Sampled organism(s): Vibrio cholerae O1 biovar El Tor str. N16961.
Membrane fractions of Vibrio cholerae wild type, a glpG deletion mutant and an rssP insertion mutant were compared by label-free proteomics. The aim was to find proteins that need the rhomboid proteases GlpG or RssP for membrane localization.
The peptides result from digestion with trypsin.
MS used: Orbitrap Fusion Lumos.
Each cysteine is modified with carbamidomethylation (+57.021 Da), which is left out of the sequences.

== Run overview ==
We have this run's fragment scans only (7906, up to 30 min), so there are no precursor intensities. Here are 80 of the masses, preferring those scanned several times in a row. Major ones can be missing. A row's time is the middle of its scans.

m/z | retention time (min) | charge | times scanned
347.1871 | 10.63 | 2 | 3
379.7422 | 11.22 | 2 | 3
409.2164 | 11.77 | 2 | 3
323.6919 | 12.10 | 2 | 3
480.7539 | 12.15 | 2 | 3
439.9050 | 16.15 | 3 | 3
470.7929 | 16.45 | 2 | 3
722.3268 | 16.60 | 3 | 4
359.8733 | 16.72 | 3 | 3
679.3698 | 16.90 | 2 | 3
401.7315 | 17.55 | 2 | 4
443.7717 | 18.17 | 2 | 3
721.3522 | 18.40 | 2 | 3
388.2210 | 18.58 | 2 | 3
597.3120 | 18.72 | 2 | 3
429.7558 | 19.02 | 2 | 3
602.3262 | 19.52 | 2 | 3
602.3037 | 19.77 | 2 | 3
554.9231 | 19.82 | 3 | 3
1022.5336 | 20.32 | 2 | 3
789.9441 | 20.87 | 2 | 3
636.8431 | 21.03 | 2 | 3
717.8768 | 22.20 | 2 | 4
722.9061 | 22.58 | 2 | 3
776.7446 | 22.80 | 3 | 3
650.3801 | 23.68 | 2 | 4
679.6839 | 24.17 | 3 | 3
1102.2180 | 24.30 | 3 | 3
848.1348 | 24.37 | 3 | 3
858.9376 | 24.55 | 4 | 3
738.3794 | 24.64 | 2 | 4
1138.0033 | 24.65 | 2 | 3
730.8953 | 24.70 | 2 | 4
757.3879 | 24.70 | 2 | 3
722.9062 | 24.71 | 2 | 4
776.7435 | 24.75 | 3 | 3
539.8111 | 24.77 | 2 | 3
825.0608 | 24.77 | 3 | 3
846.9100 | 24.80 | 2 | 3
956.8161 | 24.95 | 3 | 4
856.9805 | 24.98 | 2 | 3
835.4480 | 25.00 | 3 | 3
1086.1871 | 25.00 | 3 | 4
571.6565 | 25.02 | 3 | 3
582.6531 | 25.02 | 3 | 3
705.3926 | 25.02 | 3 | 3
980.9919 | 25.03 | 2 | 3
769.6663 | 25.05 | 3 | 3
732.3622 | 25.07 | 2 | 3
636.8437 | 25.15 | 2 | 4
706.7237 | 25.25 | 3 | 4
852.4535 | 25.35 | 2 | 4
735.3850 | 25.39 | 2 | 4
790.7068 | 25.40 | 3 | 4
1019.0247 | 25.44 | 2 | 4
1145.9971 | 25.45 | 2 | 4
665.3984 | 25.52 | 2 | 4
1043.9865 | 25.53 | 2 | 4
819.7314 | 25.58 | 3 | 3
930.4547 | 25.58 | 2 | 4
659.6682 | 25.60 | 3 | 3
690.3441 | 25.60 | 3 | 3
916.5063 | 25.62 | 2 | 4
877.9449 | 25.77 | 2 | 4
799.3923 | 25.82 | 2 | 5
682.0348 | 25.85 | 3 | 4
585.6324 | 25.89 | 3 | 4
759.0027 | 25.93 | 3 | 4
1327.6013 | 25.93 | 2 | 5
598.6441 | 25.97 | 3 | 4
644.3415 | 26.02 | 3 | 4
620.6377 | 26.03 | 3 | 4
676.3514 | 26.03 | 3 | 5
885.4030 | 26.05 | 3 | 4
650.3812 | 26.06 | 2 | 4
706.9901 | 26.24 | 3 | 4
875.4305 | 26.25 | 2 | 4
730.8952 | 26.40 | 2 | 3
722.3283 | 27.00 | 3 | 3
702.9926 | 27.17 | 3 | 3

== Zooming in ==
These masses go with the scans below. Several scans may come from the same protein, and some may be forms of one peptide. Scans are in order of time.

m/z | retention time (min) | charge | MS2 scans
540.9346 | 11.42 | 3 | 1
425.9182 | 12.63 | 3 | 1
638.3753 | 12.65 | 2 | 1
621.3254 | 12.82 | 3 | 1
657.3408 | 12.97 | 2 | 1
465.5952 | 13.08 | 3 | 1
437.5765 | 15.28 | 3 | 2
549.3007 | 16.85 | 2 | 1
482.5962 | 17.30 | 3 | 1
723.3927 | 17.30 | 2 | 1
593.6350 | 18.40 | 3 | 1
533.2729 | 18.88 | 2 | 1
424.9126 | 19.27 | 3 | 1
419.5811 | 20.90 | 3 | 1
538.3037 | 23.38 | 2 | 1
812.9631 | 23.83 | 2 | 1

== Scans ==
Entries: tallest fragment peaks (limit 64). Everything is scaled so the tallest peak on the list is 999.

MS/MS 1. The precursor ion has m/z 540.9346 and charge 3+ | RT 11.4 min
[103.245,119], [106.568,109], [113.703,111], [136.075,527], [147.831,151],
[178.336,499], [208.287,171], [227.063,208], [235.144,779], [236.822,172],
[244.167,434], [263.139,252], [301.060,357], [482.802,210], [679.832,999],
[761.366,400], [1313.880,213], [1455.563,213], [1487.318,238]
Top hit: VYAGAEHNHAAQQPK (tentative)
From: Large ribosomal subunit protein uL13 (rplM, Q9KUF1), if the peptide is right
Peak assignments:
mz,ion
136.075,Y immonium
235.144,a(2)
244.167,y(2)
263.139,b(2)
679.832,y(13)++
761.366,y(14)++

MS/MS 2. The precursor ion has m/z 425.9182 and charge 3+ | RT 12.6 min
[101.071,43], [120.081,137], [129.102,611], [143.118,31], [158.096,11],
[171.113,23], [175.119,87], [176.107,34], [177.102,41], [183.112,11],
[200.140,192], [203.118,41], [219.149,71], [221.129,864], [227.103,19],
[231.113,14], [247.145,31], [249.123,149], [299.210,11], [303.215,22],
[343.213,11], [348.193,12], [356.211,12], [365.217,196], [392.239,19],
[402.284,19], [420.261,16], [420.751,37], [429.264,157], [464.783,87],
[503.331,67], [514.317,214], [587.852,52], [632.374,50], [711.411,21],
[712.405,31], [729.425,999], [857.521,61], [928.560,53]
Top hit: TFVAKPETVKR (firm)
From: Large ribosomal subunit protein uL13 (rplM, Q9KUF1)
Peak assignments:
mz,ion
120.081,F immonium
143.118,internal VA-CO
171.113,internal VA
175.119,y(1)
200.140,internal AK
219.149,internal FV-CO
221.129,a(2)
227.103,internal PE
231.113,b(2)-H2O
247.145,internal FV
249.123,b(2)
299.210,internal VAK
303.215,y(2)
343.213,y(9)+++
348.193,b(3)
356.211,y(6)-H2O++
365.217,y(6)++
392.239,y(10)+++
402.284,y(3)
420.261,y(7)-H2O++
420.751,y(7)-NH3++
429.264,y(7)++
464.783,y(8)++
503.331,y(4)
514.317,y(9)++
587.852,y(10)++
632.374,y(5)
711.411,y(6)-H2O
712.405,y(6)-NH3
729.425,y(6)
857.521,y(7)
928.560,y(8)

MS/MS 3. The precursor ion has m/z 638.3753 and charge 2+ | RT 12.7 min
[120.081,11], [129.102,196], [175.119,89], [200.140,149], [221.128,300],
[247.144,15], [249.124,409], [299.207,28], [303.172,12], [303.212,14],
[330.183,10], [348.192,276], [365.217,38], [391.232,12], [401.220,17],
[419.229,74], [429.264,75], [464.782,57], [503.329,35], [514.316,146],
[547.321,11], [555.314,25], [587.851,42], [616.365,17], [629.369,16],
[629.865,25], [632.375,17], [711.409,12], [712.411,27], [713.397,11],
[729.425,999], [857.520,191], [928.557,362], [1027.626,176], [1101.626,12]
The same neutral mass as scan 2, at another charge and at about the same time. The peaks in common include that scan's y(6), y(6)++, y(7), y(7)++, y(8), y(8)++, y(9)++ and y(10)++.
Top hit: TFVAKPETVKR (firm)
From: Large ribosomal subunit protein uL13 (rplM, Q9KUF1)
Peak assignments:
mz,ion
120.081,F immonium
175.119,y(1)
200.140,internal AK
221.128,a(2)
247.144,internal FV
249.124,b(2)
299.207,internal VAK
303.212,y(2)
330.183,b(3)-H2O
348.192,b(3)
365.217,y(6)++
391.232,a(4)
401.220,b(4)-H2O
419.229,b(4)
429.264,y(7)++
464.782,y(8)++
503.329,y(4)
514.316,y(9)++
547.321,b(5)
555.314,internal PETVK
587.851,y(10)++
629.369,precursor-H2O++
629.865,precursor-NH3++
632.375,y(5)
711.409,y(6)-H2O
729.425,y(6)
857.520,y(7)
928.557,y(8)
1027.626,y(9)
1101.626,b(10)

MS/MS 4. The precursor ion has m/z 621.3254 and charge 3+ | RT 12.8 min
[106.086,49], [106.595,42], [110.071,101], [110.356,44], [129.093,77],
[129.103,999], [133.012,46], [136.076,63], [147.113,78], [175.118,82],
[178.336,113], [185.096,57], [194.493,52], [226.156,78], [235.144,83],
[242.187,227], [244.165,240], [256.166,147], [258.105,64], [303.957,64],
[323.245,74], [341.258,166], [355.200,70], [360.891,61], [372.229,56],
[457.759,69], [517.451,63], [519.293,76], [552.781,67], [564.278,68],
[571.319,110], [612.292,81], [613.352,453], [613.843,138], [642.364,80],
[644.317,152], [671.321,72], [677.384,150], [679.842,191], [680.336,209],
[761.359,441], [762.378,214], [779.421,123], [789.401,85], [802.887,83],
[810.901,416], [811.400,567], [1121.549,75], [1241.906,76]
Top hit: LKVYAGAEHNHAAQQPK (firm)
From: Large ribosomal subunit protein uL13 (rplM, Q9KUF1)
Peak assignments:
mz,ion
110.071,H immonium
129.103,y(1)-H2O
136.076,Y immonium
147.113,y(1)
226.156,y(2)-H2O
242.187,b(2)
244.165,y(2)
323.245,b(3)-H2O
341.258,b(3)
355.200,y(3)-NH3
372.229,y(3)
571.319,y(5)
642.364,y(6)
644.317,y(12)++
671.321,y(13)-NH3++
679.842,y(13)++
761.359,y(14)++
762.378,y(7)-NH3
779.421,y(7)
810.901,y(15)++
811.400,y(15)++ M+1

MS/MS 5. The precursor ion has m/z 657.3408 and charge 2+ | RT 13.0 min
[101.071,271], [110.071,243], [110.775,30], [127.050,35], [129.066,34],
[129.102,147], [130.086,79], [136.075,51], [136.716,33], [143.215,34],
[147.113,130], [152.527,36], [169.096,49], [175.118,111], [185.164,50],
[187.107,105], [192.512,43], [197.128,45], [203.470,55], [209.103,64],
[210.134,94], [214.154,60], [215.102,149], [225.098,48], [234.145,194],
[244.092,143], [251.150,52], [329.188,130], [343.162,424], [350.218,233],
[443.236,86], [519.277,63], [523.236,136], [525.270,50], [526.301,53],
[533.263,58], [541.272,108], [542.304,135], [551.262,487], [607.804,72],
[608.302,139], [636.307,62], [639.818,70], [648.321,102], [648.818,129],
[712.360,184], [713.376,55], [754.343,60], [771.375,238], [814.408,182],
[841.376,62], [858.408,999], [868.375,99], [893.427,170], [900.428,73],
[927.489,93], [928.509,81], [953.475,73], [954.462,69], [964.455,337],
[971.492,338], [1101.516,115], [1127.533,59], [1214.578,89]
Top hit: VLHAEQISSDSK (firm)
From: DNA polymerase III subunit gamma/tau (dnaX, Q9KT51)
Peak assignments:
mz,ion
101.071,Q immonium
110.071,H immonium
129.102,y(1)-H2O
130.086,y(1)-NH3
147.113,y(1)
185.164,a(2)
234.145,y(2)
350.218,b(3)
523.236,y(5)
551.262,y(10)++
607.804,y(11)++
893.427,y(8)
964.455,y(9)
1101.516,y(10)

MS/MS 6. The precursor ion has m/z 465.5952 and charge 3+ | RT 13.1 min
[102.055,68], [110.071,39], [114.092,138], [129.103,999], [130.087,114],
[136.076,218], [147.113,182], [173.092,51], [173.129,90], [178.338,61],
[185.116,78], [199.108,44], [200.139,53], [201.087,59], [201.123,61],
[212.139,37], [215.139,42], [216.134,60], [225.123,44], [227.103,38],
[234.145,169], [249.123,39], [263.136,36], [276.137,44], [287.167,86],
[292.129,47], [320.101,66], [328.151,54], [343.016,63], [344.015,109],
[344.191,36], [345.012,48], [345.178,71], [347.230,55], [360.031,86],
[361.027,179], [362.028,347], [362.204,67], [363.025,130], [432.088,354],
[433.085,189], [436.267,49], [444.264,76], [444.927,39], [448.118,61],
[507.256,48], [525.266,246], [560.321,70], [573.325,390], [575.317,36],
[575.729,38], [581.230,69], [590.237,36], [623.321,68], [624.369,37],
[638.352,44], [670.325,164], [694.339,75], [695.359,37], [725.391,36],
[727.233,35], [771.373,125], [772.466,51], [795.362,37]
Top hit: M(ox)KTFVAKPETVK (firm)
From: Large ribosomal subunit protein uL13 (rplM, Q9KUF1)
Peak assignments:
mz,ion
102.055,E immonium
129.103,y(1)-H2O
130.087,y(1)-NH3
147.113,y(1)
212.139,b(2)-CH4SO
276.137,b(2)
287.167,y(5)++
347.230,y(3)
436.267,y(8)++
444.264,precursor-CH4SO+++
560.321,y(10)++
573.325,y(5)
623.321,b(5)
624.369,y(11)++
772.466,y(7)

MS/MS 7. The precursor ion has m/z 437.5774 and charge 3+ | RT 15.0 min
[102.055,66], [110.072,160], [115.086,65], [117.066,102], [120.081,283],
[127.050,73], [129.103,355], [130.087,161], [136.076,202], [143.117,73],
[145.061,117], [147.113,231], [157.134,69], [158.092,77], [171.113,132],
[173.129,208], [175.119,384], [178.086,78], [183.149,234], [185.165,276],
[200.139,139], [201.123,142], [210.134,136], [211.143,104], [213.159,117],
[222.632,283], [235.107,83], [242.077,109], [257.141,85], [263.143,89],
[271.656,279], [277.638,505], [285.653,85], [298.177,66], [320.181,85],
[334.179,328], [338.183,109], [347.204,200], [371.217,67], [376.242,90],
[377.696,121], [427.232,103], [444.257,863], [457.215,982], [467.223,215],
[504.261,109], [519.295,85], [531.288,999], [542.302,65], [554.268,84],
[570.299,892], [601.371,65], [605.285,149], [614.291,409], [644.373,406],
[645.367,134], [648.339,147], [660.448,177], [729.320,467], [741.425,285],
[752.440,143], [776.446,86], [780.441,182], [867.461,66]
Top hit: GRQDLPLSPTAR (firm)
From: DNA polymerase III subunit gamma/tau (dnaX, Q9KT51)
Peak assignments:
mz,ion
158.092,y(1)-NH3
173.129,internal LS-CO
175.119,y(1)
183.149,internal LP-CO
201.123,internal LS
211.143,internal LP
222.632,y(4)++
257.141,y(5)-H2O++
285.653,b(5)++
298.177,internal PLS
334.179,b(6)++
347.204,y(3)
371.217,y(7)++
427.232,y(4)-NH3
444.257,y(4)
457.215,b(4)
531.288,y(5)
542.302,a(5)
570.299,b(5)
644.373,y(6)
741.425,y(7)
752.440,a(7)
780.441,b(7)
867.461,b(8)

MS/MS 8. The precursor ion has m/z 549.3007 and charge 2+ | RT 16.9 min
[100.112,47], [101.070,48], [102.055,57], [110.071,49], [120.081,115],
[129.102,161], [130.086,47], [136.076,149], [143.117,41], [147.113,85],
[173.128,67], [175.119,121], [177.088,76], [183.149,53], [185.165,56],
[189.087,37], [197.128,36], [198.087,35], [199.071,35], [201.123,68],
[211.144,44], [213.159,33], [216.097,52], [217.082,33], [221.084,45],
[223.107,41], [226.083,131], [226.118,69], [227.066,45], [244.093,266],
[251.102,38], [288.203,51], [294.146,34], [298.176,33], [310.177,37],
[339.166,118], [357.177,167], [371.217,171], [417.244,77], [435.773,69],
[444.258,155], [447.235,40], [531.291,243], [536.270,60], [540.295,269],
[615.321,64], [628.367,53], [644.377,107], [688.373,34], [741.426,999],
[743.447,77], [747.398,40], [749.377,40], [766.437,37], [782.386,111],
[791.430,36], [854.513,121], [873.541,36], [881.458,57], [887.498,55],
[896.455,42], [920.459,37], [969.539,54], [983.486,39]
Against scan 7, this peptide measures about 213.12 Da lighter. The peaks in common include scan 7's y(1), y(4), y(5), y(6), y(7) and y(7)++. Moved by the same mass: scan 7's b(4) to 244.093 (b(2) here), b(5) to 357.177 (b(3) here).
Top hit: QDLPLSPTAR (firm)
From: DNA polymerase III subunit gamma/tau (dnaX, Q9KT51)
Peak assignments:
mz,ion
101.070,a(1)
173.128,internal LS-CO
175.119,y(1)
183.149,internal LP-CO
201.123,internal LS
211.144,internal LP
216.097,a(2)
226.083,b(2)-H2O
227.066,b(2)-NH3
244.093,b(2)
298.176,internal PLS
339.166,b(3)-H2O
357.177,b(3)
371.217,y(7)++
444.258,y(4)
531.291,y(5)
540.295,precursor-H2O++
644.377,y(6)
741.426,y(7)
854.513,y(8)
969.539,y(9)

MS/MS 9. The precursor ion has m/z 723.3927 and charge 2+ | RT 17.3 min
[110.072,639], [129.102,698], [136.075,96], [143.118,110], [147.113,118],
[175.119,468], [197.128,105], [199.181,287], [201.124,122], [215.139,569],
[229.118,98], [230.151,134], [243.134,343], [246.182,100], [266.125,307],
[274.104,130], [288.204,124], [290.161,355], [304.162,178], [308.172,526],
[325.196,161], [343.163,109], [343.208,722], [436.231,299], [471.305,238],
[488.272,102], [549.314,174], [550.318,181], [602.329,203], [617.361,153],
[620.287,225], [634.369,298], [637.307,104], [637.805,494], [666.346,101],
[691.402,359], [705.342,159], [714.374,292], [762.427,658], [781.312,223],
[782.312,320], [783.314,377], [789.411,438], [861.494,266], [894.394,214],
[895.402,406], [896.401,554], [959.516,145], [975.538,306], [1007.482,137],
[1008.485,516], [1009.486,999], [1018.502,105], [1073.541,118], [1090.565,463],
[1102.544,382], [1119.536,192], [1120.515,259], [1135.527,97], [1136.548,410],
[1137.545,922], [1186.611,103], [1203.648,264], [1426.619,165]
Top hit: ELLDNVQYKPAR (firm)
From: DNA polymerase III subunit gamma/tau (dnaX, Q9KT51)
Peak assignments:
mz,ion
136.075,Y immonium
175.119,y(1)
215.139,a(2)
243.134,b(2)
325.196,y(3)-H2O
343.163,internal LDN
343.208,y(3)
471.305,y(4)
488.272,y(8)++
602.329,y(10)++
634.369,y(5)
666.346,b(6)-H2O
762.427,y(6)
861.494,y(7)
975.538,y(8)
1073.541,y(9)-NH3
1090.565,y(9)
1203.648,y(10)
Apparently also in the isolation window: GLHQLITSCEER [z=2] - y(2) 304.162, b(3) 308.172, b(4) 436.231, b(5) 549.314, y(6) 781.312, y(7) 894.394, y(8) 1007.482

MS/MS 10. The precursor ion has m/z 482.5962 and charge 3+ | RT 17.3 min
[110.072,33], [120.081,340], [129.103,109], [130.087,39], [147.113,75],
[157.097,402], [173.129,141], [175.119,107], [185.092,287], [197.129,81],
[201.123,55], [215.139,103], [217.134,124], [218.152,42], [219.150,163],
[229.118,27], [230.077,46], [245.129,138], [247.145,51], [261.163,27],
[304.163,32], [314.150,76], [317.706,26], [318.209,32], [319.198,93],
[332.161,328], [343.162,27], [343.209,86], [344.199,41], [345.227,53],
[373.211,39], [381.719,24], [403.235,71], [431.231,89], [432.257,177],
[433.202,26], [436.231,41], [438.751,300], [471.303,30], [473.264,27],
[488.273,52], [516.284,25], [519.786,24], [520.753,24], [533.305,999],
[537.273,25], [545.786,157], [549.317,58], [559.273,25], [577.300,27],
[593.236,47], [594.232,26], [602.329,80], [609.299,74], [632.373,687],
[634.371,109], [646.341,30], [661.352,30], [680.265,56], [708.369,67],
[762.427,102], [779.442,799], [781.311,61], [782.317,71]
The same neutral mass as scan 9, at another charge and at about the same time. Shared peaks include that scan's y(1), y(3), y(4), y(5), y(6), y(8)++ and y(10)++.
Top hit: ELLDNVQYKPAR (good)
From: DNA polymerase III subunit gamma/tau (dnaX, Q9KT51)
Peak assignments:
mz,ion
175.119,y(1)
215.139,a(2)
343.209,y(3)
381.719,y(6)++
471.303,y(4)
488.273,y(8)++
537.273,y(9)-NH3++
545.786,y(9)++
602.329,y(10)++
634.371,y(5)
762.427,y(6)
Apparently also in the isolation window: SPFVTSGIR [z=2] - b(2) 185.092, b(3) 332.161, y(3) 345.227, b(4) 431.231, y(4) 432.257, y(5) 533.305, y(6) 632.373, y(7) 779.442

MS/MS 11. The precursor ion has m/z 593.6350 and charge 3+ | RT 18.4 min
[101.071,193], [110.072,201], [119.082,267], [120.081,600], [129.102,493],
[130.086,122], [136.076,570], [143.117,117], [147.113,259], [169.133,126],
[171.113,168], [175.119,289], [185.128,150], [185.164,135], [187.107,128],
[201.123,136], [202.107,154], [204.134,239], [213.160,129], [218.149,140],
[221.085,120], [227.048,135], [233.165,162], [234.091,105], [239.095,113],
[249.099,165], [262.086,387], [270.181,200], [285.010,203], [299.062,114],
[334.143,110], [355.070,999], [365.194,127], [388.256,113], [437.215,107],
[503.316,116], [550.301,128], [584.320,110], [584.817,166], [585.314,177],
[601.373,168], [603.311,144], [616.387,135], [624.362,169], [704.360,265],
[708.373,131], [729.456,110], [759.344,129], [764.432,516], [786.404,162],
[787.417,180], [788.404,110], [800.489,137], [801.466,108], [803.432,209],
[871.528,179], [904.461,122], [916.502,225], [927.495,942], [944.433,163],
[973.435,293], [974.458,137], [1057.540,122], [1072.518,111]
Top hit: HADLLAQDGAYAQLHR (good)
From: ATP-dependent lipid A-core flippase (msbA, Q9KQW9)
Peak assignments:
mz,ion
101.071,Q immonium
110.072,H immonium
136.076,Y immonium
175.119,y(1)
437.215,b(4)
550.301,b(5)
624.362,y(5)
787.417,y(6)
974.458,b(10)-H2O

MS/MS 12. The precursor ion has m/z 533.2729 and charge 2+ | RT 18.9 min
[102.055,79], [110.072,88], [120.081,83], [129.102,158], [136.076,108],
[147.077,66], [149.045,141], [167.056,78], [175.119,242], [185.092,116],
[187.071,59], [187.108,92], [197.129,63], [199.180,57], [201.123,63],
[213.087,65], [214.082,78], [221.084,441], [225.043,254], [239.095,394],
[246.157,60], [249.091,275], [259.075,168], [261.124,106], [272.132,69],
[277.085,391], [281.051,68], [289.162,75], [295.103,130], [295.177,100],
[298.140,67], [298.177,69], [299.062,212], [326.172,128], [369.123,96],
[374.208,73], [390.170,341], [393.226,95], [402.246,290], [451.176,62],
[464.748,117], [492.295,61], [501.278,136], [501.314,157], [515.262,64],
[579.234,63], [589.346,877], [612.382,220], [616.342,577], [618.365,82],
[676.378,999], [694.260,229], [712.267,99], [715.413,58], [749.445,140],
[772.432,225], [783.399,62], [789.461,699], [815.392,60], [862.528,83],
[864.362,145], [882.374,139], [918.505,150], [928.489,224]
Top hit: M(ox)ELSPVFAR (firm)
From: Helix-turn-helix domain-containing protein (VC_2149, Q9KQ55)
Peak assignments:
mz,ion
102.055,E immonium
120.081,F immonium
175.119,y(1)
185.092,internal SP
197.129,internal PV
201.123,internal LS
213.087,b(2)-CH4SO
246.157,y(2)
249.091,a(2)
259.075,b(2)-H2O
277.085,b(2)
295.177,y(5)++
298.177,internal LSP
326.172,b(3)-CH4SO
390.170,b(3)
393.226,y(3)
492.295,y(4)
501.278,precursor-CH4SO++
589.346,y(5)
676.378,y(6)
772.432,y(7)-NH3
789.461,y(7)
918.505,y(8)

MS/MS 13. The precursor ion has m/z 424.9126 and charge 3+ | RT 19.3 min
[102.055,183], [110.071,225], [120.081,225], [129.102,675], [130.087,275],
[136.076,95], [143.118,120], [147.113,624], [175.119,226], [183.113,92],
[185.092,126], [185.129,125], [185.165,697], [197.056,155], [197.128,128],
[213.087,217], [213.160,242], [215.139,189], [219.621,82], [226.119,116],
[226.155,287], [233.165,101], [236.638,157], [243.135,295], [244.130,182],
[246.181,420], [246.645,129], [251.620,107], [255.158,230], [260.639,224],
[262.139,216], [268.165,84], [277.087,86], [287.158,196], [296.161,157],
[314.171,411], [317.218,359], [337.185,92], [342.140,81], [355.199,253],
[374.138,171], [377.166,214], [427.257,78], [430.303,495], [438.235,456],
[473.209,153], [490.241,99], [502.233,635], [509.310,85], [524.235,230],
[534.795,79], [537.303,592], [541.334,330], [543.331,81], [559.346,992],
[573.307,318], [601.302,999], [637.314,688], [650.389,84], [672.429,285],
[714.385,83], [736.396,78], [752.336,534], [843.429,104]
Top hit: KPEM(ox)VLELAVK (firm)
From: Large ribosomal subunit protein uL13 (rplM, Q9KUF1)
Peak assignments:
mz,ion
102.055,E immonium
129.102,y(1)-H2O
130.087,y(1)-NH3
147.113,y(1)
226.155,b(2)
246.181,y(2)
251.620,b(4)++
296.161,internal ELA-H2O
314.171,internal ELA
317.218,y(3)
337.185,b(3)-H2O
355.199,b(3)
374.138,internal PEM(ox)
427.257,internal LELA
430.303,y(4)
438.235,b(4)-CH4SO
473.209,internal PEM(ox)V
502.233,b(4)
537.303,b(5)-CH4SO
541.334,y(5)-H2O
559.346,y(5)
573.307,a(5)
601.302,b(5)
650.389,b(6)-CH4SO
672.429,y(6)
714.385,b(6)
843.429,b(7)

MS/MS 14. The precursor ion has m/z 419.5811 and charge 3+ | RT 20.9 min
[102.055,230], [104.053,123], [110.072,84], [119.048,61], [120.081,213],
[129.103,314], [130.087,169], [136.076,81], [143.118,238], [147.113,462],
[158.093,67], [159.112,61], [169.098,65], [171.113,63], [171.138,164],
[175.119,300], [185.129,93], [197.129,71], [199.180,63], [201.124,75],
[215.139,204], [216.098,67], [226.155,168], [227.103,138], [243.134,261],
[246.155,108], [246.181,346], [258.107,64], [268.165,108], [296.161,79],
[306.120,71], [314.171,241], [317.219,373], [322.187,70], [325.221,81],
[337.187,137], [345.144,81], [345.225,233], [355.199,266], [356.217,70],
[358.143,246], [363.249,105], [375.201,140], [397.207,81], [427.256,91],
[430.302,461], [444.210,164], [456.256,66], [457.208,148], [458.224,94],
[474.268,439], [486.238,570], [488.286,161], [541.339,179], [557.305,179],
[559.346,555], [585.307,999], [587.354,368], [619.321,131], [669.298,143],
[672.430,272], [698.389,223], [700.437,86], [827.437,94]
Relative to scan 13, this peptide measures about 15.99 Da lighter. The peaks in common include that scan's b(2), b(3), y(1), y(2), y(3), y(4), y(5) and y(6). Moved by the same mass: scan 13's b(4) to 486.238, b(5) to 585.307, b(6) to 698.389, b(7) to 827.437.
Top hit: KPEMVLELAVK (firm)
From: Large ribosomal subunit protein uL13 (rplM, Q9KUF1)
Peak assignments:
mz,ion
102.055,E immonium
104.053,M immonium
129.103,y(1)-H2O
130.087,y(1)-NH3
143.118,internal AV-CO
147.113,y(1)
159.112,y(3)++
169.098,b(3)-H2O++
171.113,internal AV
185.129,internal LA
215.139,internal LE-CO
226.155,b(2)
227.103,internal PE
243.134,internal LE
246.181,y(2)
296.161,internal ELA-H2O
314.171,internal ELA
317.219,y(3)
337.187,b(3)-H2O
355.199,b(3)
356.217,internal LEL
358.143,internal PEM
427.256,internal LELA
430.302,y(4)
486.238,b(4)
541.339,y(5)-H2O
559.346,y(5)
585.307,b(5)
672.430,y(6)
698.389,b(6)
827.437,b(7)

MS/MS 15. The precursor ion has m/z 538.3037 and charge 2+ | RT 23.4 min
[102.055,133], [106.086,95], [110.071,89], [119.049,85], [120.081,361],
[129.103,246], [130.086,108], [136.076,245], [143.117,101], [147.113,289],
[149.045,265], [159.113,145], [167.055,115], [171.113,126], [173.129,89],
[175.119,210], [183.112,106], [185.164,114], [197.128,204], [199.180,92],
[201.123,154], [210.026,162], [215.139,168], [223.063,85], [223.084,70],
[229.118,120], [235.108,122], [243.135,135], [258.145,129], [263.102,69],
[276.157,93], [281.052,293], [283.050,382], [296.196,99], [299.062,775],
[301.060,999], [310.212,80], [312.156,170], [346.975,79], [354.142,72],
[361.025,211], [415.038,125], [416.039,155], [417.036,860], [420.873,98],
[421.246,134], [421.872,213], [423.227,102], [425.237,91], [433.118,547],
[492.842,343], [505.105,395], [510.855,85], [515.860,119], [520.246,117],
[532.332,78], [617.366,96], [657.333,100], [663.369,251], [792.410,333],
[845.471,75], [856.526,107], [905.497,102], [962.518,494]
Top hit: IGIEMLMLR (good)
From: DNA polymerase III subunit gamma/tau (dnaX, Q9KT51)
Peak assignments:
mz,ion
102.055,E immonium
143.117,a(2)
171.113,b(2)
175.119,y(1)
532.332,y(4)
663.369,y(5)
792.410,y(6)
905.497,y(7)
962.518,y(8)

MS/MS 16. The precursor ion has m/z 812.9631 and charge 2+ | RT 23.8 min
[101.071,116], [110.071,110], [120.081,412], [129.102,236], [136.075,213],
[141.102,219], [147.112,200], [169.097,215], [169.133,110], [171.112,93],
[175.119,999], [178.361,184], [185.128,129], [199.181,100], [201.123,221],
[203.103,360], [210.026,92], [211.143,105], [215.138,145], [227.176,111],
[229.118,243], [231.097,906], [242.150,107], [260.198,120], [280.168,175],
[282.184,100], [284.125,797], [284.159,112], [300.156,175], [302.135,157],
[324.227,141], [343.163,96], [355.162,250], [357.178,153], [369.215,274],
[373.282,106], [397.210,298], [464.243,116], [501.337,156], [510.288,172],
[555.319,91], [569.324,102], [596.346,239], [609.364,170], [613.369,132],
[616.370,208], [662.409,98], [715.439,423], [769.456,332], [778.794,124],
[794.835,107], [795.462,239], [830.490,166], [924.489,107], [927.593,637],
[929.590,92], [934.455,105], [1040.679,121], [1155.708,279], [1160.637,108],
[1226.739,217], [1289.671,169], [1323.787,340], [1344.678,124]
Top hit: TEAPADILVVDQLLK (firm)
From: Acetyltransferase, putative (VC_0655, Q9KU68)
Peak assignments:
mz,ion
101.071,Q immonium
129.102,y(1)-H2O
147.112,y(1)
203.103,a(2)
231.097,b(2)
260.198,y(2)
284.125,b(3)-H2O
300.156,internal ADI
302.135,b(3)
343.163,internal VDQ
355.162,internal APAD
357.178,internal DQL
373.282,y(3)
397.210,internal PADI
501.337,y(4)
609.364,internal PADILV
616.370,y(5)
662.409,y(12)++
715.439,y(6)
927.593,y(8)
1040.679,y(9)
1155.708,y(10)
1226.739,y(11)
1323.787,y(12)

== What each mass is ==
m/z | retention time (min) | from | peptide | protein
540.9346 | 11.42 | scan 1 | VYAGAEHNHAAQQPK (uncertain) | rplM, if the peptide is right
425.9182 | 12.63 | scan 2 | TFVAKPETVKR | rplM
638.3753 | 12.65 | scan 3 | TFVAKPETVKR | rplM
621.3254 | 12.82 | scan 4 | LKVYAGAEHNHAAQQPK | rplM
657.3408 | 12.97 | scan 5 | VLHAEQISSDSK | dnaX
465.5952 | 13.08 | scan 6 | M(ox)KTFVAKPETVK | rplM
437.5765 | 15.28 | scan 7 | GRQDLPLSPTAR | dnaX
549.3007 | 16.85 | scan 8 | QDLPLSPTAR | dnaX
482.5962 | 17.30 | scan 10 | ELLDNVQYKPAR | dnaX
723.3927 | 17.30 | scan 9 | ELLDNVQYKPAR | dnaX
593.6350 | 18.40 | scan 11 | HADLLAQDGAYAQLHR | msbA
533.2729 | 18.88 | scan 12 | M(ox)ELSPVFAR | Helix-turn-helix domain-containing protein (Q9KQ55)
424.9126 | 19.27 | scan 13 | KPEM(ox)VLELAVK | rplM
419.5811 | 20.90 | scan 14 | KPEMVLELAVK | rplM
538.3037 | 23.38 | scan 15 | IGIEMLMLR | dnaX
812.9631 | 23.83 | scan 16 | TEAPADILVVDQLLK | Acetyltransferase, putative (Q9KU68)

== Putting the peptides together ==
- Scans 2, 3, 4, 6, 13 and 14: 4 peptides of Large ribosomal subunit protein uL13 (rplM, Q9KUF1). These scans cover residues 1-13, 96-106 and 122-138 of its 142 residues. Scan 1 may belong here too.
- Scans 5, 7, 8, 9, 10 and 15: 5 peptides of DNA polymerase III subunit gamma/tau (dnaX, Q9KT51). These scans cover residues 106-117, 190-201 and 334-354 of its 692 residues.